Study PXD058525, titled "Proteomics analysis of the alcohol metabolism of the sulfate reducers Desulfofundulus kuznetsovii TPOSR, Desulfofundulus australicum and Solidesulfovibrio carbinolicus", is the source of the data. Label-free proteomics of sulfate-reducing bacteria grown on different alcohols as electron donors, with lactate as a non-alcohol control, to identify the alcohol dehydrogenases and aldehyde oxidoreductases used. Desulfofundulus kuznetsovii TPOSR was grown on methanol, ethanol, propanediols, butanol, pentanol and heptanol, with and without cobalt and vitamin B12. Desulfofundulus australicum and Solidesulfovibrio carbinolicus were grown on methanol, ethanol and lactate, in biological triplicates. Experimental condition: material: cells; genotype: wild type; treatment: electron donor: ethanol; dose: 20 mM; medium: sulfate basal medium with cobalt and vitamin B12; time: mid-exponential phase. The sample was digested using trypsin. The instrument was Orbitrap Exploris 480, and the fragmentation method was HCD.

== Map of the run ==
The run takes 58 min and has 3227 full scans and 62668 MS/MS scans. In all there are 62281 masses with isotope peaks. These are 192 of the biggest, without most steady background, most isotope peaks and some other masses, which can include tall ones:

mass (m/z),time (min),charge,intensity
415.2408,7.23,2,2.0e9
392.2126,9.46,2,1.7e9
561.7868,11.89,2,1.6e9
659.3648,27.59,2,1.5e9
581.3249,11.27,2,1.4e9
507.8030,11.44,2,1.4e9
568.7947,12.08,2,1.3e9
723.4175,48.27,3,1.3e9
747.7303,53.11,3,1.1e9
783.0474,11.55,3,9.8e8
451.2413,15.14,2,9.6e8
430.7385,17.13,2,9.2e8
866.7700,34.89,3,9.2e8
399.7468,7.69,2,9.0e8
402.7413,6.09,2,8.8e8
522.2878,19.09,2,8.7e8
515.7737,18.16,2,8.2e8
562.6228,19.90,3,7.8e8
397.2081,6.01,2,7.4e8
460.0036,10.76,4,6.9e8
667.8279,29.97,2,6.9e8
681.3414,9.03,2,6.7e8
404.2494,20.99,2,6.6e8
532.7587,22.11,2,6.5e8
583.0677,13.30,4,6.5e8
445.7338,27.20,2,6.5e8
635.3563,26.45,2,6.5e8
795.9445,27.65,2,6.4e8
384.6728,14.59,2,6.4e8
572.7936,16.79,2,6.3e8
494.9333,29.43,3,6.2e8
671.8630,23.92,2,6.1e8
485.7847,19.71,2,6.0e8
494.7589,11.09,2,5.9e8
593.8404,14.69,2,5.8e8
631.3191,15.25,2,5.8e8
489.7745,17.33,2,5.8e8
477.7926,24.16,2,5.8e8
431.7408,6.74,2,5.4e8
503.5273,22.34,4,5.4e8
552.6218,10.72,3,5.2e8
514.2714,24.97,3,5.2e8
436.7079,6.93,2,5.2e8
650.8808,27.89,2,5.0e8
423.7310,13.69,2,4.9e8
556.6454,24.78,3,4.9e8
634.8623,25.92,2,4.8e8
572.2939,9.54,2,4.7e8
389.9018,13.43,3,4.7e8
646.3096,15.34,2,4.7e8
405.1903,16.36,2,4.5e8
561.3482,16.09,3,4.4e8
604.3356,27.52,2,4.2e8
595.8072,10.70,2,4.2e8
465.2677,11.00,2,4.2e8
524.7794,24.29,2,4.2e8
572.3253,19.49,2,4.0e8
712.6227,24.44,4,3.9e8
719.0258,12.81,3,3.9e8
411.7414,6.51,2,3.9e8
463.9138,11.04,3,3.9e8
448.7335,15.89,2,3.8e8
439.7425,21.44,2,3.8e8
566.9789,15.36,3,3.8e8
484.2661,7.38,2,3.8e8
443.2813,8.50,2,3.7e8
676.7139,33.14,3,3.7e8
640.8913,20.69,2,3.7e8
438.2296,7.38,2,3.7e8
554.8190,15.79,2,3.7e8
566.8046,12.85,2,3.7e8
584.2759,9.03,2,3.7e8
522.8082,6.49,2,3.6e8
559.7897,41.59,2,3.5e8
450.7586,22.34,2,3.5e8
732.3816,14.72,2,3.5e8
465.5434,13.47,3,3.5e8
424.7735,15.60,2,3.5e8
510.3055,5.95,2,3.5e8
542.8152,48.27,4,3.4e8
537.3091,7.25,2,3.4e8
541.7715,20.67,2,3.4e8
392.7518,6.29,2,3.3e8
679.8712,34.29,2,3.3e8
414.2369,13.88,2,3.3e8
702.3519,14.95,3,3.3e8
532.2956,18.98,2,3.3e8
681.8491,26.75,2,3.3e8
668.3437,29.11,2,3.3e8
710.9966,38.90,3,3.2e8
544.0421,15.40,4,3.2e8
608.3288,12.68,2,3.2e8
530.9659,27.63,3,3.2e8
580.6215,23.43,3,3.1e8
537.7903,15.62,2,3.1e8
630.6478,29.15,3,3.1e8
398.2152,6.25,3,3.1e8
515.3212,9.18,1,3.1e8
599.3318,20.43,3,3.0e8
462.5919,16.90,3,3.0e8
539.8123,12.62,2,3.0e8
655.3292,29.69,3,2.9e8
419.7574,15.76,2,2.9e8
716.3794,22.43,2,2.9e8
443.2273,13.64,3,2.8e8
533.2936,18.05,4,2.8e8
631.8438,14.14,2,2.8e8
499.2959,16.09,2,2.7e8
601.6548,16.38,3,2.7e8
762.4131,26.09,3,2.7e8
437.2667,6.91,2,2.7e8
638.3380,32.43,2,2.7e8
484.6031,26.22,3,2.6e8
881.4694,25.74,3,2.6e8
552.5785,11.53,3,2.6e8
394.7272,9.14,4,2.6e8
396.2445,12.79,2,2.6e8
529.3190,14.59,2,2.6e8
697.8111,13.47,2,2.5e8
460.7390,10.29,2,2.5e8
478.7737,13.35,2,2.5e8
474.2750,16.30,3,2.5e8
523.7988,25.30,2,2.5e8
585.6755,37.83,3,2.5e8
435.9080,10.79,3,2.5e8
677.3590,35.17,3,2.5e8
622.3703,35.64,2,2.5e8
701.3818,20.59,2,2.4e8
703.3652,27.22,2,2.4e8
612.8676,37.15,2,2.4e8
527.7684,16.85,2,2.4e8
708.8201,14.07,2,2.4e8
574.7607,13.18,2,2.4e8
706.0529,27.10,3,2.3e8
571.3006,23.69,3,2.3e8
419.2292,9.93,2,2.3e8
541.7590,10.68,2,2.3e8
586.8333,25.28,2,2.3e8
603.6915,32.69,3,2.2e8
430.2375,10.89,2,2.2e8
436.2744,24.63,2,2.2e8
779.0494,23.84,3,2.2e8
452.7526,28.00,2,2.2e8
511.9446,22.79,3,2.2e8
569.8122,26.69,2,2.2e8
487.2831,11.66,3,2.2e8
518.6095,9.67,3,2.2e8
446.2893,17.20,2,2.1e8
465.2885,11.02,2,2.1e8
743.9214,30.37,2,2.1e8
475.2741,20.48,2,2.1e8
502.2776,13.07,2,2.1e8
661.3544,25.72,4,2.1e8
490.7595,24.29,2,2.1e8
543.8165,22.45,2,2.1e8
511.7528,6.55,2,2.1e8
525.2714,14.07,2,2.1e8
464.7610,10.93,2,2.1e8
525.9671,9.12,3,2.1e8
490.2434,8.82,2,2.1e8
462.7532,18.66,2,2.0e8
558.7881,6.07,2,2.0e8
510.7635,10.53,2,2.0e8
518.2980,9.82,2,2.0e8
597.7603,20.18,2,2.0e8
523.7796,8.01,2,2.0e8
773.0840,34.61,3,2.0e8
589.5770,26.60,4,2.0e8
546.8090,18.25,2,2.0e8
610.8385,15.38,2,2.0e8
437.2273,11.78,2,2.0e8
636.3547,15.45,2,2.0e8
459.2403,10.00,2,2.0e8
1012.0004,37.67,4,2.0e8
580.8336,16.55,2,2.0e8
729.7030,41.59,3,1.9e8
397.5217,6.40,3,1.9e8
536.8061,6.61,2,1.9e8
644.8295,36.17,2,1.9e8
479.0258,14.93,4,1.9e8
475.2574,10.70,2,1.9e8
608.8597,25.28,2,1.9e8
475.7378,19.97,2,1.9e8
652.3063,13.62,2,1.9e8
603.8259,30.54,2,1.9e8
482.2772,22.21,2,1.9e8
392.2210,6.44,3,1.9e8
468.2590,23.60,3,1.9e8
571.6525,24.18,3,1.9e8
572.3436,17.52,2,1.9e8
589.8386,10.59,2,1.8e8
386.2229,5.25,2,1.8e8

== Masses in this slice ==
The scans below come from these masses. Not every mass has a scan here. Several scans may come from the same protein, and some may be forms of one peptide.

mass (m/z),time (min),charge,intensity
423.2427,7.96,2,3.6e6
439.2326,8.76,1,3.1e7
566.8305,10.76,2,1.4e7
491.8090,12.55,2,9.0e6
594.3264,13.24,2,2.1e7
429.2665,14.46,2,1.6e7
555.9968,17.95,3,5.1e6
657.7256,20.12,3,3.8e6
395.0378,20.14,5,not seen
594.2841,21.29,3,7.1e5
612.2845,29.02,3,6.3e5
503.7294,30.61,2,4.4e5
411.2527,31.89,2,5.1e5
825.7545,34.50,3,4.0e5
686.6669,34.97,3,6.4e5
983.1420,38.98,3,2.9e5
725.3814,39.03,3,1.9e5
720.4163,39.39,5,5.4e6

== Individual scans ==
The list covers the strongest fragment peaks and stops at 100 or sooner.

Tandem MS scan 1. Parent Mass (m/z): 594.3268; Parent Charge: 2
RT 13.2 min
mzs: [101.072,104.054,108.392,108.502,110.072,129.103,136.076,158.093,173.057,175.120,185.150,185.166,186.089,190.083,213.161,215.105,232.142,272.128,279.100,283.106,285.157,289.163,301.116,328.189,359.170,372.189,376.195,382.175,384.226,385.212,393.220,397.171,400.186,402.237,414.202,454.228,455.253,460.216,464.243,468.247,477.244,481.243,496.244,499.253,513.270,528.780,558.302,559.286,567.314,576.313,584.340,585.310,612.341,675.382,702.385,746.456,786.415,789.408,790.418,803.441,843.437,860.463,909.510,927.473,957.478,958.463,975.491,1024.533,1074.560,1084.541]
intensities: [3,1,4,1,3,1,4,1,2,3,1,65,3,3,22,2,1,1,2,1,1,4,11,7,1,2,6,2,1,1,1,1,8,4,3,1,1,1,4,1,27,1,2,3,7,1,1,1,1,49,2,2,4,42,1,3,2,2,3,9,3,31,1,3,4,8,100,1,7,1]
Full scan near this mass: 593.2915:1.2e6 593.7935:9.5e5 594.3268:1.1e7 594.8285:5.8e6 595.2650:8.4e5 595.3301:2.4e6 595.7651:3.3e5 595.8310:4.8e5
Plausible peptides:
#1 LVDGQVVTSGGR (0.99)
Fragment assignments: y1 (175.120) | y2 (232.142) | y3 (289.163) | y4 (376.195) | y5 (477.244) | y6 (576.313) | y7 (675.382) | y8 (803.441) | y9 (860.463) | y10 (975.491) | y11 (1074.560) | b2 (213.161) | b3 (328.189) | b4 (385.212) | b5 (513.270) | b6 (612.341) | y1-NH3 (158.093) | y4-NH3 (359.170) | y5-NH3 (460.216) | y6-H2O (558.302) | y6-NH3 (559.286) | y8-NH3 (786.415) | y8-H2O++ (393.220) | y9-NH3 (843.437) | y10-H2O (957.478) | y10-NH3 (958.463) | y11-H2O++ (528.780) | b5-NH3 (496.244) | a2 (185.166) | a6 (584.340) | int DG (173.057) | int GQ (186.089) | int VD (215.105) | int VDG (272.128) | int GQV (285.157) | int DGQ (301.116) | int GQVV (384.226) | int VDGQ (400.186) | immonium Q (101.072)

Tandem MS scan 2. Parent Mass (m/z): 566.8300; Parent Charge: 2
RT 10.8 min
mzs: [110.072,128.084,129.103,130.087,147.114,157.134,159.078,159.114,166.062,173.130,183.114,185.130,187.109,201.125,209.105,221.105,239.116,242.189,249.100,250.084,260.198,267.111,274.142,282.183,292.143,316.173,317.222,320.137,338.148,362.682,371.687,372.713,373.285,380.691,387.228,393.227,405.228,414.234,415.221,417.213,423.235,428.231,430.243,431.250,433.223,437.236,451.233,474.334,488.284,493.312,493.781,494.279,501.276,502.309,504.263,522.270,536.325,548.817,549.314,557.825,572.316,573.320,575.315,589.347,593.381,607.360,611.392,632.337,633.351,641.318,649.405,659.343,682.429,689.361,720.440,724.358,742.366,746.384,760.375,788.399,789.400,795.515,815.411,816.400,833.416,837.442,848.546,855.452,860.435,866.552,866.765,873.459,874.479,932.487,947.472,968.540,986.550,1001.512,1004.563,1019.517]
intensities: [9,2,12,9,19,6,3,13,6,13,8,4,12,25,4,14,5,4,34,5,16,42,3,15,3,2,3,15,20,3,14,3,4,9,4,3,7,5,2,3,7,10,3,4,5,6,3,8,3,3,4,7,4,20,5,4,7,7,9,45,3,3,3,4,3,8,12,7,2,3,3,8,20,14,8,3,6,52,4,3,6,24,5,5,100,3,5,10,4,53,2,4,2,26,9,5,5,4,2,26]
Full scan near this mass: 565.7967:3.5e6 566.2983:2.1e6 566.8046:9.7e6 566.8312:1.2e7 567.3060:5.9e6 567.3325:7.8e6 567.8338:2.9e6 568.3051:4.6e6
Plausible peptides:
#1 EHALAHTLLK (0.99)
Fragment assignments: y1 (147.114) | y2 (260.198) | y3 (373.285) | y4 (474.334) | y5 (611.392) | y6 (682.429) | y7 (795.515) | y8 (866.552) | y9++ (502.309) | b2 (267.111) | b3 (338.148) | b4 (451.233) | b5 (522.270) | b7 (760.375) | b7++ (380.691) | b8 (873.459) | b8++ (437.236) | b9 (986.550) | b9++ (493.781) | y1-H2O (129.103) | y1-NH3 (130.087) | y2-H2O (242.189) | y5-H2O (593.381) | y8-H2O (848.546) | b2-H2O (249.100) | b3-H2O (320.137) | b4-H2O (433.223) | b5-H2O (504.263) | b6-H2O (641.318) | b7-H2O (742.366) | b7-H2O++ (371.687) | b8-H2O (855.452) | b8-H2O++ (428.231) | b9-H2O (968.540) | a2 (239.116) | a4 (423.235) | a5 (494.279) | p-H2O++ (557.825) | int AL-CO (157.134) | int AL (185.130) | int HA (209.105) | int HALA (393.227) | immonium H (110.072)
Looks chimeric with: ISVSGGGSGNGIK, 2+, precursor 566.80. Ions: b2 (201.125) | y3 (317.222) | b4 (387.228) | y5 (488.284) | y6 (575.315) | y7 (632.337) | y8 (689.361) | y9 (746.384) | y10 (833.416) | y11 (932.487) | y12 (1019.517)

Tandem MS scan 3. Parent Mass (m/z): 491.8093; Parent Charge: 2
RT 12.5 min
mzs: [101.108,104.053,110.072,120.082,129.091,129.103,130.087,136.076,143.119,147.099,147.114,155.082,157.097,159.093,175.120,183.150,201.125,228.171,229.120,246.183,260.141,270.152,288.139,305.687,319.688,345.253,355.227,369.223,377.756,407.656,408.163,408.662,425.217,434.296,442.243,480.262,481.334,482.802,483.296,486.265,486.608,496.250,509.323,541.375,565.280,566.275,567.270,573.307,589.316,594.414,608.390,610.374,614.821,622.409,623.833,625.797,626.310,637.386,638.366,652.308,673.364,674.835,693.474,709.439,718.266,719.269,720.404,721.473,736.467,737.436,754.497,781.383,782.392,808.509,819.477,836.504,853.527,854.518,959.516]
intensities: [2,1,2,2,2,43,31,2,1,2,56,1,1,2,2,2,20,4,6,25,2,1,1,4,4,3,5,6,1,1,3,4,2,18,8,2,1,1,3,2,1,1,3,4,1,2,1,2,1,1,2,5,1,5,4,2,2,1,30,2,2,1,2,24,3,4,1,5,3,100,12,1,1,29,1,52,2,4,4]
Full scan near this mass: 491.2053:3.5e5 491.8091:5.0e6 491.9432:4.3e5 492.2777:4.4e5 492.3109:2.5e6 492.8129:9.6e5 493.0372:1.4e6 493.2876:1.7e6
Plausible peptides:
#1 DLGRPVVVK (0.99)
Fragment assignments: y1 (147.114) | y2 (246.183) | y3 (345.253) | y5 (541.375) | y7 (754.497) | y7++ (377.756) | y8++ (434.296) | b2 (229.120) | b4 (442.243) | b5++ (270.152) | b6 (638.366) | b6++ (319.688) | b7 (737.436) | b7++ (369.223) | b8 (836.504) | y1-H2O (129.103) | y1-NH3 (130.087) | y2-H2O (228.171) | b4-NH3 (425.217) | b7-NH3 (720.404) | b8-NH3 (819.477) | a2 (201.125) | a6 (610.374) | a7 (709.439) | a8 (808.509) | p-H2O++ (482.802) | p-NH3++ (483.296) | immonium K (101.108)

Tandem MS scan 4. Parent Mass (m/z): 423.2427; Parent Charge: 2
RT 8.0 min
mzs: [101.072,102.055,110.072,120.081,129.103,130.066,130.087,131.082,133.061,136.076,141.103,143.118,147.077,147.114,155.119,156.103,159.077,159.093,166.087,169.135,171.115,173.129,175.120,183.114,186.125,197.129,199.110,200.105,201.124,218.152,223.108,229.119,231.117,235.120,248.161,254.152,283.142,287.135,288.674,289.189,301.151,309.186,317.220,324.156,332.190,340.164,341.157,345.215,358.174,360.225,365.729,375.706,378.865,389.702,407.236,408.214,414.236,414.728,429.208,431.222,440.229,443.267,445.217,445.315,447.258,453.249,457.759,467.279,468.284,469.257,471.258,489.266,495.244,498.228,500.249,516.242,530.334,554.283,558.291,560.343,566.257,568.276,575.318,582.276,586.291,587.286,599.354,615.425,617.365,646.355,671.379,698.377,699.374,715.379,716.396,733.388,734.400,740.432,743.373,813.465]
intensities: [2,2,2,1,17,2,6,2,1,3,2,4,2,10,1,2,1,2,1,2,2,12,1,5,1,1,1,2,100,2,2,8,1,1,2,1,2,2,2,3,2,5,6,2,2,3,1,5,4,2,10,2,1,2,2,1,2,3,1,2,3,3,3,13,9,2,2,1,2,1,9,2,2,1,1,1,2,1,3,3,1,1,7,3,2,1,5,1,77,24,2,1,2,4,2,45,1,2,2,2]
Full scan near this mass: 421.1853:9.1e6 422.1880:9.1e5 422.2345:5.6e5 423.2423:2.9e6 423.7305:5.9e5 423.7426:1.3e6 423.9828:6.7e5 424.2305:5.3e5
Plausible peptides:
#1 DIGDKGLK (0.99)
Fragment assignments: y1 (147.114) | y3 (317.220) | y4 (445.315) | y5 (560.343) | y6 (617.365) | y6++ (309.186) | y7++ (365.729) | b2 (229.119) | b6 (586.291) | b7 (699.374) | y1-H2O (129.103) | y1-NH3 (130.087) | y6-H2O (599.354) | b6-H2O (568.276) | a2 (201.124) | a6 (558.291) | a7 (671.379) | p-H2O++ (414.236) | p-NH3++ (414.728) | int IG-CO (143.118) | int IG (171.115) | int KG (186.125) | int GDK (301.151) | int GDKG (358.174)
Looks chimeric with: SSGGRHPVTPWGKPTK, 4+, precursor 423.73. Ions: y2 (248.161) | y3 (345.215) | b5 (445.217) | y5 (530.334) | b6 (582.276) | y7 (813.465)

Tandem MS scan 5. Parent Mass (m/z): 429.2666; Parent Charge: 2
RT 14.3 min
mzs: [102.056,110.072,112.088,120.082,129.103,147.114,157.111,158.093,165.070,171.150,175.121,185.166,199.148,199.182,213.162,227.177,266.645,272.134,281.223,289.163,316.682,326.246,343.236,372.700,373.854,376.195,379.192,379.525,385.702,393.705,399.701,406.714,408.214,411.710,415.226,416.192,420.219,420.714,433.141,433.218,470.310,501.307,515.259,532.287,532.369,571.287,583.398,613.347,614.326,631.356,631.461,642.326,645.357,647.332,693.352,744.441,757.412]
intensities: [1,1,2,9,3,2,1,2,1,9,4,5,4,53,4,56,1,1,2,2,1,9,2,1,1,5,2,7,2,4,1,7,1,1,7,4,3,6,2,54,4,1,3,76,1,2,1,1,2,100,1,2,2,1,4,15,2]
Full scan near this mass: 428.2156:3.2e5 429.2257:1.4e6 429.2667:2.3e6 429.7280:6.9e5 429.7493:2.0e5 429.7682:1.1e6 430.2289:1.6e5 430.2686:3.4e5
Plausible peptides:
#1 ILVVGSGGR (0.99)
Fragment assignments: y1 (175.121) | y3 (289.163) | y4 (376.195) | y5 (433.218) | y6 (532.287) | y6++ (266.645) | y7 (631.356) | y8 (744.441) | b2 (227.177) | b3 (326.246) | y1-H2O (157.111) | y1-NH3 (158.093) | y3-NH3 (272.134) | y5-NH3 (416.192) | y6-NH3 (515.259) | y7-H2O (613.347) | y7-NH3 (614.326) | a2 (199.182) | int LV-CO (185.166) | int LV (213.162) | immonium R-NH3 (112.088)

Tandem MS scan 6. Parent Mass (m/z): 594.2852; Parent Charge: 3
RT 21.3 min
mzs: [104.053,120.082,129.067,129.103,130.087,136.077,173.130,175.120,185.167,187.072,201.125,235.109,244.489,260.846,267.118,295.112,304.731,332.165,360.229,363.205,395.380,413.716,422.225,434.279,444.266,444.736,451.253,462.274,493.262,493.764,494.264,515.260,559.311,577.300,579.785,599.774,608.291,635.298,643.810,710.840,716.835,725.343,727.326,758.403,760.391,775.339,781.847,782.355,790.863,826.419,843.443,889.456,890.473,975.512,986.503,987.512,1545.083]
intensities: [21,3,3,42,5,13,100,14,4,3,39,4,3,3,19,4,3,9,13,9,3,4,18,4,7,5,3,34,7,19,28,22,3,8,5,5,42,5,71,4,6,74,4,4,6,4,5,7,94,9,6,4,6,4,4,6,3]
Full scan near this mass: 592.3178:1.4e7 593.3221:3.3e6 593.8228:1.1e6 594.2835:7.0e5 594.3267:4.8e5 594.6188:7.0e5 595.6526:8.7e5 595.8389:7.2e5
Plausible peptides:
#1 SIMYAGEGEPFMHRR (0.99)
Fragment assignments: y1 (175.120) | y6 (843.443) | y6++ (422.225) | y8++ (515.260) | y9++ (579.785) | y10++ (608.291) | y11++ (643.810) | y12++ (725.343) | y13++ (790.863) | b2 (201.125) | b3 (332.165) | y3-NH3 (451.253) | y6-NH3 (826.419) | y6-NH3++ (413.716) | y10-NH3++ (599.774) | y11-NH3++ (635.298) | y12-NH3++ (716.835) | y13-H2O++ (781.847) | y13-NH3++ (782.355) | a2 (173.130) | int AG (129.067) | int GE (187.072) | int YA (235.109) | int MY-CO (267.118) | int MY (295.112) | immonium M (104.053) | immonium F (120.082) | immonium Y (136.077)

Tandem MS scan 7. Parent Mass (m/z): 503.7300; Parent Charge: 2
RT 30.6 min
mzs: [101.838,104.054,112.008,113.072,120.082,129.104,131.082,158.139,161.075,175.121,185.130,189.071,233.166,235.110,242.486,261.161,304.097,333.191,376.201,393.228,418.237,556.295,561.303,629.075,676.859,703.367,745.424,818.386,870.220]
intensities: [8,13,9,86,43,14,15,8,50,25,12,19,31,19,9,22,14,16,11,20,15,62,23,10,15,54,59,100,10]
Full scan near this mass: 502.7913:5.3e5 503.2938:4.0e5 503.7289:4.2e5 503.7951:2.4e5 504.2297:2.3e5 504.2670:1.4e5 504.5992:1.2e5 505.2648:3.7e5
Plausible peptides:
#1 GMDFYAFR (0.99)
Fragment assignments: y1 (175.121) | y3 (393.228) | y4 (556.295) | y5 (703.367) | y6 (818.386) | b2 (189.071) | b3 (304.097) | y3-NH3 (376.201) | a2 (161.075) | int YA (235.110) | immonium M (104.054) | immonium F (120.082)

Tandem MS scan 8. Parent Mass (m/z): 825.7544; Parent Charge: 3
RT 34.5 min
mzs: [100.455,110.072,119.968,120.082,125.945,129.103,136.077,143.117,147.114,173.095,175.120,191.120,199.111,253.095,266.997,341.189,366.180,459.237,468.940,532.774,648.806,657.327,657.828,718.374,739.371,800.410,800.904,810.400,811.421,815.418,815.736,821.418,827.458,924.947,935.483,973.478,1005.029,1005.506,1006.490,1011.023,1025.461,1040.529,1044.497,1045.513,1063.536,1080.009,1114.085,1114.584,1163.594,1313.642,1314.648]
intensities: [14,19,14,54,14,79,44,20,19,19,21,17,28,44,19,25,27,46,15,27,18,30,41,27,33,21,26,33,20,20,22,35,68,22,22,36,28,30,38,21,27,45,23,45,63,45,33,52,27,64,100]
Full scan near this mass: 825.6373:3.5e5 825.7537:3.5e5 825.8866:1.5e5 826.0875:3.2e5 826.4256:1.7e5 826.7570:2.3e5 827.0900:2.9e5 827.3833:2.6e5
Plausible peptides:
#1 AFAKDVMTAAGVPTAAYASFTDAAK (0.90)
Fragment assignments: y1 (147.114) | y7 (739.371) | y8 (810.400) | y9 (973.478) | y10 (1044.497) | y13 (1313.642) | y13++ (657.327) | b9 (935.483) | b10 (1006.490) | b11 (1063.536) | y1-H2O (129.103) | y13-NH3++ (648.806) | b9-H2O++ (459.237) | b11-H2O (1045.513) | a2 (191.120) | immonium F (120.082) | immonium Y (136.077) | y13++ isotope (657.828) | y13 isotope (1314.648)

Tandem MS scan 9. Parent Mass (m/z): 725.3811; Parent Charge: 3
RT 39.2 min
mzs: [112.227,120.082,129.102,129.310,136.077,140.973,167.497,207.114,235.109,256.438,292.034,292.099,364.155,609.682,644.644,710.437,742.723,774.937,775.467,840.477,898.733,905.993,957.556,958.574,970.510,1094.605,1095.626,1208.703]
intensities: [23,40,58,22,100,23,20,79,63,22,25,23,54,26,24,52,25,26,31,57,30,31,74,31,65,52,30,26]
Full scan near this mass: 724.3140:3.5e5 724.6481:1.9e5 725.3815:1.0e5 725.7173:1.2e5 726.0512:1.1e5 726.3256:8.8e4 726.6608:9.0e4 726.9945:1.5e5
Plausible peptides:
#1 YAEMMELVIHPILREMAK (0.90)
Fragment assignments: y8 (957.556) | y9 (1094.605) | y12++ (710.437) | y13++ (774.937) | y14++ (840.477) | y15++ (905.993) | y16++ (970.510) | b2 (235.109) | b3 (364.155) | y1-H2O (129.102) | a2 (207.114) | immonium Y (136.077)

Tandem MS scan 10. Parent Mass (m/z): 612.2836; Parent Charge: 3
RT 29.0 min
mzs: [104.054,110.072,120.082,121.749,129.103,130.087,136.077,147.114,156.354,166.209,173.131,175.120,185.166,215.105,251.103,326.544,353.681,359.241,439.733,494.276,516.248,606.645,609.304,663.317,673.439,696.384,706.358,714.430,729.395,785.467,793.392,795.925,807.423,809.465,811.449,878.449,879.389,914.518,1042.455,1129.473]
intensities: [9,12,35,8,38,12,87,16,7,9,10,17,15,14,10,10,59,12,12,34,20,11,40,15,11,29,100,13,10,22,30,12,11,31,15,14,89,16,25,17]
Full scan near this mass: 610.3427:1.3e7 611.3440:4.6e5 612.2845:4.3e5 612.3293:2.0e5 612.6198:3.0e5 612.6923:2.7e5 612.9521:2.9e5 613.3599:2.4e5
Plausible peptides:
#1 RPMMFTDYSPDFTAR (0.99)
Fragment assignments: y1 (175.120) | y4 (494.276) | y5 (609.304) | y6 (706.358) | y6++ (353.681) | y7 (793.392) | b4 (516.248) | b5 (663.317) | b7 (879.389) | b8 (1042.455) | b9 (1129.473) | int YS (251.103) | immonium M (104.054) | immonium F (120.082) | immonium Y (136.077)
Looks chimeric with: NRQSPIILEAQQVIAR, 3+, precursor 612.69. Ions: y3 (359.241) | b6 (696.384) | y6 (714.430) | y7 (785.467) | b7 (809.465) | y8 (914.518)

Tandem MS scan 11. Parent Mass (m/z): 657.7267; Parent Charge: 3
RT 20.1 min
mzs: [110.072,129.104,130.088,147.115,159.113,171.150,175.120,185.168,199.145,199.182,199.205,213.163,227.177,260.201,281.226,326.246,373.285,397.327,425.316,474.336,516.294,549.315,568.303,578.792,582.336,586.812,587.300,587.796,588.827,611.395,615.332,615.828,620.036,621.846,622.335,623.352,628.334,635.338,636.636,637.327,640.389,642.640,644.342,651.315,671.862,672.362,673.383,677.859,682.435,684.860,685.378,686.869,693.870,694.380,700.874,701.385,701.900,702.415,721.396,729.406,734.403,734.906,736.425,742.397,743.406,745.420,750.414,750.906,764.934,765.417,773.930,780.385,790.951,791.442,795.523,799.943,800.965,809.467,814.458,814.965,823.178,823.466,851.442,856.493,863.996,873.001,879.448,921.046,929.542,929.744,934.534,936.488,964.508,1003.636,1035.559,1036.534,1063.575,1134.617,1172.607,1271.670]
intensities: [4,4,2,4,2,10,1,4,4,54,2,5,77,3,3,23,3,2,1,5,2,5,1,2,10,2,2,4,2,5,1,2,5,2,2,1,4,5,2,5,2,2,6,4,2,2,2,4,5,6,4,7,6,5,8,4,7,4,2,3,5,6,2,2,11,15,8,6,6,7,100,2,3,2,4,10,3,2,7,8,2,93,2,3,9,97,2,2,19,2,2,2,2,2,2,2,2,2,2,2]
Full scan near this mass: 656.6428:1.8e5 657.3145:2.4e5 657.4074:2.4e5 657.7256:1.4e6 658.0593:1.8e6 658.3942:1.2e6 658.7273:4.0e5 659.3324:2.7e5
Relative to scan 2, the neutral mass is about 838.51 Da heavier. Shared peaks include scan 2's y1, y2, y3, y4, y5, y6 and y7. Shifted by that mass, divided by the ion's charge: that scan's b7++ to 799.943 (b16++ here), b8++ to 856.493 (b17++ here).
Plausible peptides:
#1 ILVVGSGGREHALAHTLLK (0.99)
Fragment assignments: y1 (147.115) | y2 (260.201) | y3 (373.285) | y4 (474.336) | y5 (611.395) | y6 (682.435) | y7 (795.523) | y12++ (673.383) | y13++ (701.900) | y14++ (745.420) | y15++ (773.930) | y16++ (823.466) | y16+++ (549.315) | y17++ (873.001) | y17+++ (582.336) | y18++ (929.542) | b2 (227.177) | b3 (326.246) | b4 (425.316) | b12++ (588.827) | b16++ (799.943) | b17++ (856.493) | y1-H2O (129.104) | y1-NH3 (130.088) | y14-H2O++ (736.425) | y15-H2O++ (764.934) | y15-NH3++ (765.417) | y16-H2O++ (814.458) | y16-NH3++ (814.965) | y17-H2O++ (863.996) | y18-NH3++ (921.046) | b16-H2O++ (790.951) | b16-NH3++ (791.442) | a2 (199.182) | int VV-CO (171.150) | int LV-CO (185.168) | int VV (199.145) | int LV (213.163) | immonium H (110.072)

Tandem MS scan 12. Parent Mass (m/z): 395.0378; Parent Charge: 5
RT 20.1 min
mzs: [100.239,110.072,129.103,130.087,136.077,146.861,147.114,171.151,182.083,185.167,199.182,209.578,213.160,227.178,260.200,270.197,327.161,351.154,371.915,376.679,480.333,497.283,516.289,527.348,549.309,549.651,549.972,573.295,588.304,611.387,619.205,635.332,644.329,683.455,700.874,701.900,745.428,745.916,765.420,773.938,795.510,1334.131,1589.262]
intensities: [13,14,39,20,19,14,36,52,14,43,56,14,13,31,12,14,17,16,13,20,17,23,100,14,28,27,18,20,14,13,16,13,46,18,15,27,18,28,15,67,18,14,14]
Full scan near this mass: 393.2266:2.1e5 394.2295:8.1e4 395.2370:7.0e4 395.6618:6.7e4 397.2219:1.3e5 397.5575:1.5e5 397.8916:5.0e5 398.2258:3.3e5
Same neutral mass as scan 11, at another charge and at about the same time. Recurring here: scan 11's y1, y2, y5, y7, y13++, y14++, y15++ and y16+++.
Plausible peptides:
#1 ILVVGSGGREHALAHTLLK (0.99)
Fragment assignments: y1 (147.114) | y2 (260.200) | y5 (611.387) | y7 (795.510) | y13++ (701.900) | y14++ (745.428) | y14+++ (497.283) | y15++ (773.938) | y15+++ (516.289) | y16+++ (549.309) | b2 (227.178) | y1-H2O (129.103) | y1-NH3 (130.087) | y15-NH3++ (765.420) | a2 (199.182) | int LV-CO (185.167) | int LV (213.160) | immonium H (110.072)

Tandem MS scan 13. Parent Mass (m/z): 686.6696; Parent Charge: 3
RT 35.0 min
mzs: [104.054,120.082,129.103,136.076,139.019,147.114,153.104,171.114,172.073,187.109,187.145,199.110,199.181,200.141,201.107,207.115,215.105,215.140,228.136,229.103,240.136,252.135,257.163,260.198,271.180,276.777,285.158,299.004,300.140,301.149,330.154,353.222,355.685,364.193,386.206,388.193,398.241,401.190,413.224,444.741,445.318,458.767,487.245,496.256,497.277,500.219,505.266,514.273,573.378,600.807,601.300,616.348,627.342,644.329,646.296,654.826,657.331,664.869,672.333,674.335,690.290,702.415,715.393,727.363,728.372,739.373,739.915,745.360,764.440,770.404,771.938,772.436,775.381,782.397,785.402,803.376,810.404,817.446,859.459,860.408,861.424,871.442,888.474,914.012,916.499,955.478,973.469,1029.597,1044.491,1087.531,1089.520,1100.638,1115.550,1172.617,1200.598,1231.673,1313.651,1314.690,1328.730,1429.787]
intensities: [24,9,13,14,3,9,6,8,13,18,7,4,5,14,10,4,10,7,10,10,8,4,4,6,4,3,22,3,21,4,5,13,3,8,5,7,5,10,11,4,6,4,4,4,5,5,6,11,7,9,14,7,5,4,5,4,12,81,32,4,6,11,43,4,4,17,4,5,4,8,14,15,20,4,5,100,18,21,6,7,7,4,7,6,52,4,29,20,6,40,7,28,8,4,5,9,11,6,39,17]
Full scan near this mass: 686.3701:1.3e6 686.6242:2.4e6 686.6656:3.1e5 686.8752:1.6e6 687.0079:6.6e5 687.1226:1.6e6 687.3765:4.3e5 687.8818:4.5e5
Against scan 8, this peptide measures about 417.25 Da lighter. The peaks in common include that scan's y1, y7, y8, y9, y10, y13 and y13++. Shifted by that mass: scan 8's b11 to 646.296 (b7 here).
Plausible peptides:
#1 DVMTAAGVPTAAYASFTDAAK (0.99)
Fragment assignments: y1 (147.114) | y5 (505.266) | y7 (739.373) | y8 (810.404) | y9 (973.469) | y9++ (487.245) | y10 (1044.491) | y11 (1115.550) | y13 (1313.651) | y13++ (657.331) | b2 (215.105) | b7 (646.296) | b8 (745.360) | y1-H2O (129.103) | y2-H2O (200.141) | y3-H2O (271.180) | y4-H2O (386.206) | y9-H2O (955.478) | b5-H2O (500.219) | b8-H2O (727.363) | a2 (187.109) | immonium M (104.054) | immonium F (120.082) | immonium Y (136.076)
Looks chimeric with: LSRDEAMIGNIITPMAIVDEQGKIK, 4+, precursor 686.37. Ions: y2 (260.198) | y4 (445.318) | y5 (573.378) | b5 (601.300) | b6 (672.333) | b7 (803.376) | y7 (817.446) | y9 (1029.597) | b10 (1087.531) | y10 (1100.638) | y12 (1328.730) | y13 (1429.787)

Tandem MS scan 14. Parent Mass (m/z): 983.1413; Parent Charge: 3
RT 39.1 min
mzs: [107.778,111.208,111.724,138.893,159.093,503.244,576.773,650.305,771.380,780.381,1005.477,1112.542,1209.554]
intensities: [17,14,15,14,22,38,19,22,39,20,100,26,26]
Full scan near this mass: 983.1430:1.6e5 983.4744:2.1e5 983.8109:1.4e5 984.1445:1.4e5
Plausible peptides:
#1 TSANHFLPGWWLAEQGFPQGAGYQER (0.60)
Fragment assignments: y9 (1005.477) | y9++ (503.244) | y10++ (576.773) | y11 (1209.554) | b7 (771.380) | immonium W (159.093)

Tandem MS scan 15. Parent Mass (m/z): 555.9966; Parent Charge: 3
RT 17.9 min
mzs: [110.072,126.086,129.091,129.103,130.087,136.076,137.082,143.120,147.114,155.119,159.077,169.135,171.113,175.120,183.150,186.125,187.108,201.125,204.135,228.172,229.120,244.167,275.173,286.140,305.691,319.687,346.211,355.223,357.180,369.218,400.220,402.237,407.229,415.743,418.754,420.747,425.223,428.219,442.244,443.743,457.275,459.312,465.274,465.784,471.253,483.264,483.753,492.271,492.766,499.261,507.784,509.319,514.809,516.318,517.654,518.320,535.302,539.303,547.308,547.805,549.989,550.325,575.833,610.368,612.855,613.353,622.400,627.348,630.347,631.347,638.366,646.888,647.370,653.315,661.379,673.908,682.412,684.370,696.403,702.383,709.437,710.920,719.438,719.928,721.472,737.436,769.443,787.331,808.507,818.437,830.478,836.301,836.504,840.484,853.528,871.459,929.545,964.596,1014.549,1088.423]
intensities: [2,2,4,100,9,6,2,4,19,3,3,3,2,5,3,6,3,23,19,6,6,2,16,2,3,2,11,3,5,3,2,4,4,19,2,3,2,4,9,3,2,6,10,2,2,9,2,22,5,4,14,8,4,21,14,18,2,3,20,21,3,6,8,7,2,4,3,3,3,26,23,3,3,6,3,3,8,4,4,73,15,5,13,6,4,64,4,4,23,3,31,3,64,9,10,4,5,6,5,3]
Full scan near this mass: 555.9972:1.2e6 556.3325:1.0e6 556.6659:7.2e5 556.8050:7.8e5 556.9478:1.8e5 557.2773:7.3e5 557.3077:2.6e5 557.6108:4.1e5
Against scan 3, the neutral mass is about 683.36 Da heavier. Shared peaks include scan 3's b2, b4, b6, b6++, b7, b7++, b8 and y1. Moved by the same mass, divided by the ion's charge: that scan's y2 to 929.545 (y10 here), y7++ to 719.438 (y15++ here).
Plausible peptides:
#1 DLGRPVVVKADGLAAGK (0.99)
Fragment assignments: y1 (147.114) | y2 (204.135) | y3 (275.173) | y4 (346.211) | y6 (516.318) | y7 (631.347) | y8 (702.383) | y9 (830.478) | y9++ (415.743) | y10 (929.545) | y10++ (465.274) | y11++ (514.809) | y15++ (719.438) | y16+++ (517.654) | b2 (229.120) | b3 (286.140) | b4 (442.244) | b5 (539.303) | b6 (638.366) | b6++ (319.687) | b7 (737.436) | b7++ (369.218) | b8 (836.504) | b8++ (418.754) | b9 (964.596) | b10++ (518.320) | b11++ (575.833) | b14++ (696.403) | y1-H2O (129.103) | y1-NH3 (130.087) | y2-H2O (186.125) | y2-NH3 (187.108) | y8-H2O (684.370) | y9-NH3++ (407.229) | y14-NH3++ (682.412) | y15-NH3++ (710.920) | b4-NH3 (425.223) | b10-H2O++ (509.319) | a2 (201.125) | a6 (610.368) | a7 (709.437) | a8 (808.507) | p-H2O+++ (549.989) | p-NH3+++ (550.325) | int LG-CO (143.120) | int LG (171.113) | int VK (228.172) | int ADGL (357.180)

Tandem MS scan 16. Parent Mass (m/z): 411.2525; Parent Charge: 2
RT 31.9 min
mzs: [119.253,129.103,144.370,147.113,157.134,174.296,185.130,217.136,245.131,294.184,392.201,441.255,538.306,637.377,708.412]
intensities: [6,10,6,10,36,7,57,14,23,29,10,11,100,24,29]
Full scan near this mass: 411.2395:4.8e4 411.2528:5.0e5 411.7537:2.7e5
Plausible peptides:
#1 LAVPFFK (0.99)
Fragment assignments: y1 (147.113) | y2 (294.184) | y3 (441.255) | y4 (538.306) | y5 (637.377) | y6 (708.412) | b2 (185.130) | y1-H2O (129.103) | a2 (157.134) | int PF-CO (217.136) | int PF (245.131) | int PFF (392.201)

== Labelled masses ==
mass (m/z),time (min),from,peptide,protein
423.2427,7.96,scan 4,DIGDKGLK,purD
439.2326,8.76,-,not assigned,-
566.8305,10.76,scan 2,EHALAHTLLK,purD
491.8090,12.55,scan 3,DLGRPVVVK,purD
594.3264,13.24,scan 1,LVDGQVVTSGGR,purD
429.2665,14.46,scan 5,ILVVGSGGR,purD
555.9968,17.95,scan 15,DLGRPVVVKADGLAAGK,purD
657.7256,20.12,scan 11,ILVVGSGGREHALAHTLLK,purD
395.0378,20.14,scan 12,ILVVGSGGREHALAHTLLK,purD
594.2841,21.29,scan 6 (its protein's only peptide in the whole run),SIMYAGEGEPFMHRR,Radical SAM protein (A0A4P6I664) (rests on one peptide)
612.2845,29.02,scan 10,RPMMFTDYSPDFTAR,Glycoside hydrolase family 42 N-terminal domain-containing protein (A0A4P6HQ27)
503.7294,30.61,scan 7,GMDFYAFR,Glycoside hydrolase family 42 N-terminal domain-containing protein (A0A4P6HQ27)
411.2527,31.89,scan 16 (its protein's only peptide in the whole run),LAVPFFK,mraY (rests on one peptide)
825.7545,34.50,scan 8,AFAKDVMTAAGVPTAAYASFTDAAK,purD
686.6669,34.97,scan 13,DVMTAAGVPTAAYASFTDAAK,purD
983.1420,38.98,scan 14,TSANHFLPGWWLAEQGFPQGAGYQER (uncertain),"Glycoside hydrolase family 42 N-terminal domain-containing protein (A0A4P6HQ27), if the peptide is right"
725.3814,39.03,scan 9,YAEMMELVIHPILREMAK,purD
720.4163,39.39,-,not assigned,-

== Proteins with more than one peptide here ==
- Scans 1, 2, 3, 4, 5, 8, 9, 11, 12, 13 and 15: 10 peptides of Phosphoribosylamine--glycine ligase (purD, A0A4V0YQQ2, Solidesulfovibrio carbinolicus). These scans cover residues 3-21, 104-128, 135-151, 242-259, 371-382 and 417-424 of its 428 residues.
- Scans 7 and 10: 2 peptides of Glycoside hydrolase family 42 N-terminal domain-containing protein (C3Y92_16805, A0A4P6HQ27, Solidesulfovibrio carbinolicus). These scans cover residues 247-261 and 329-336 of its 799 residues. Scan 14 may belong here too.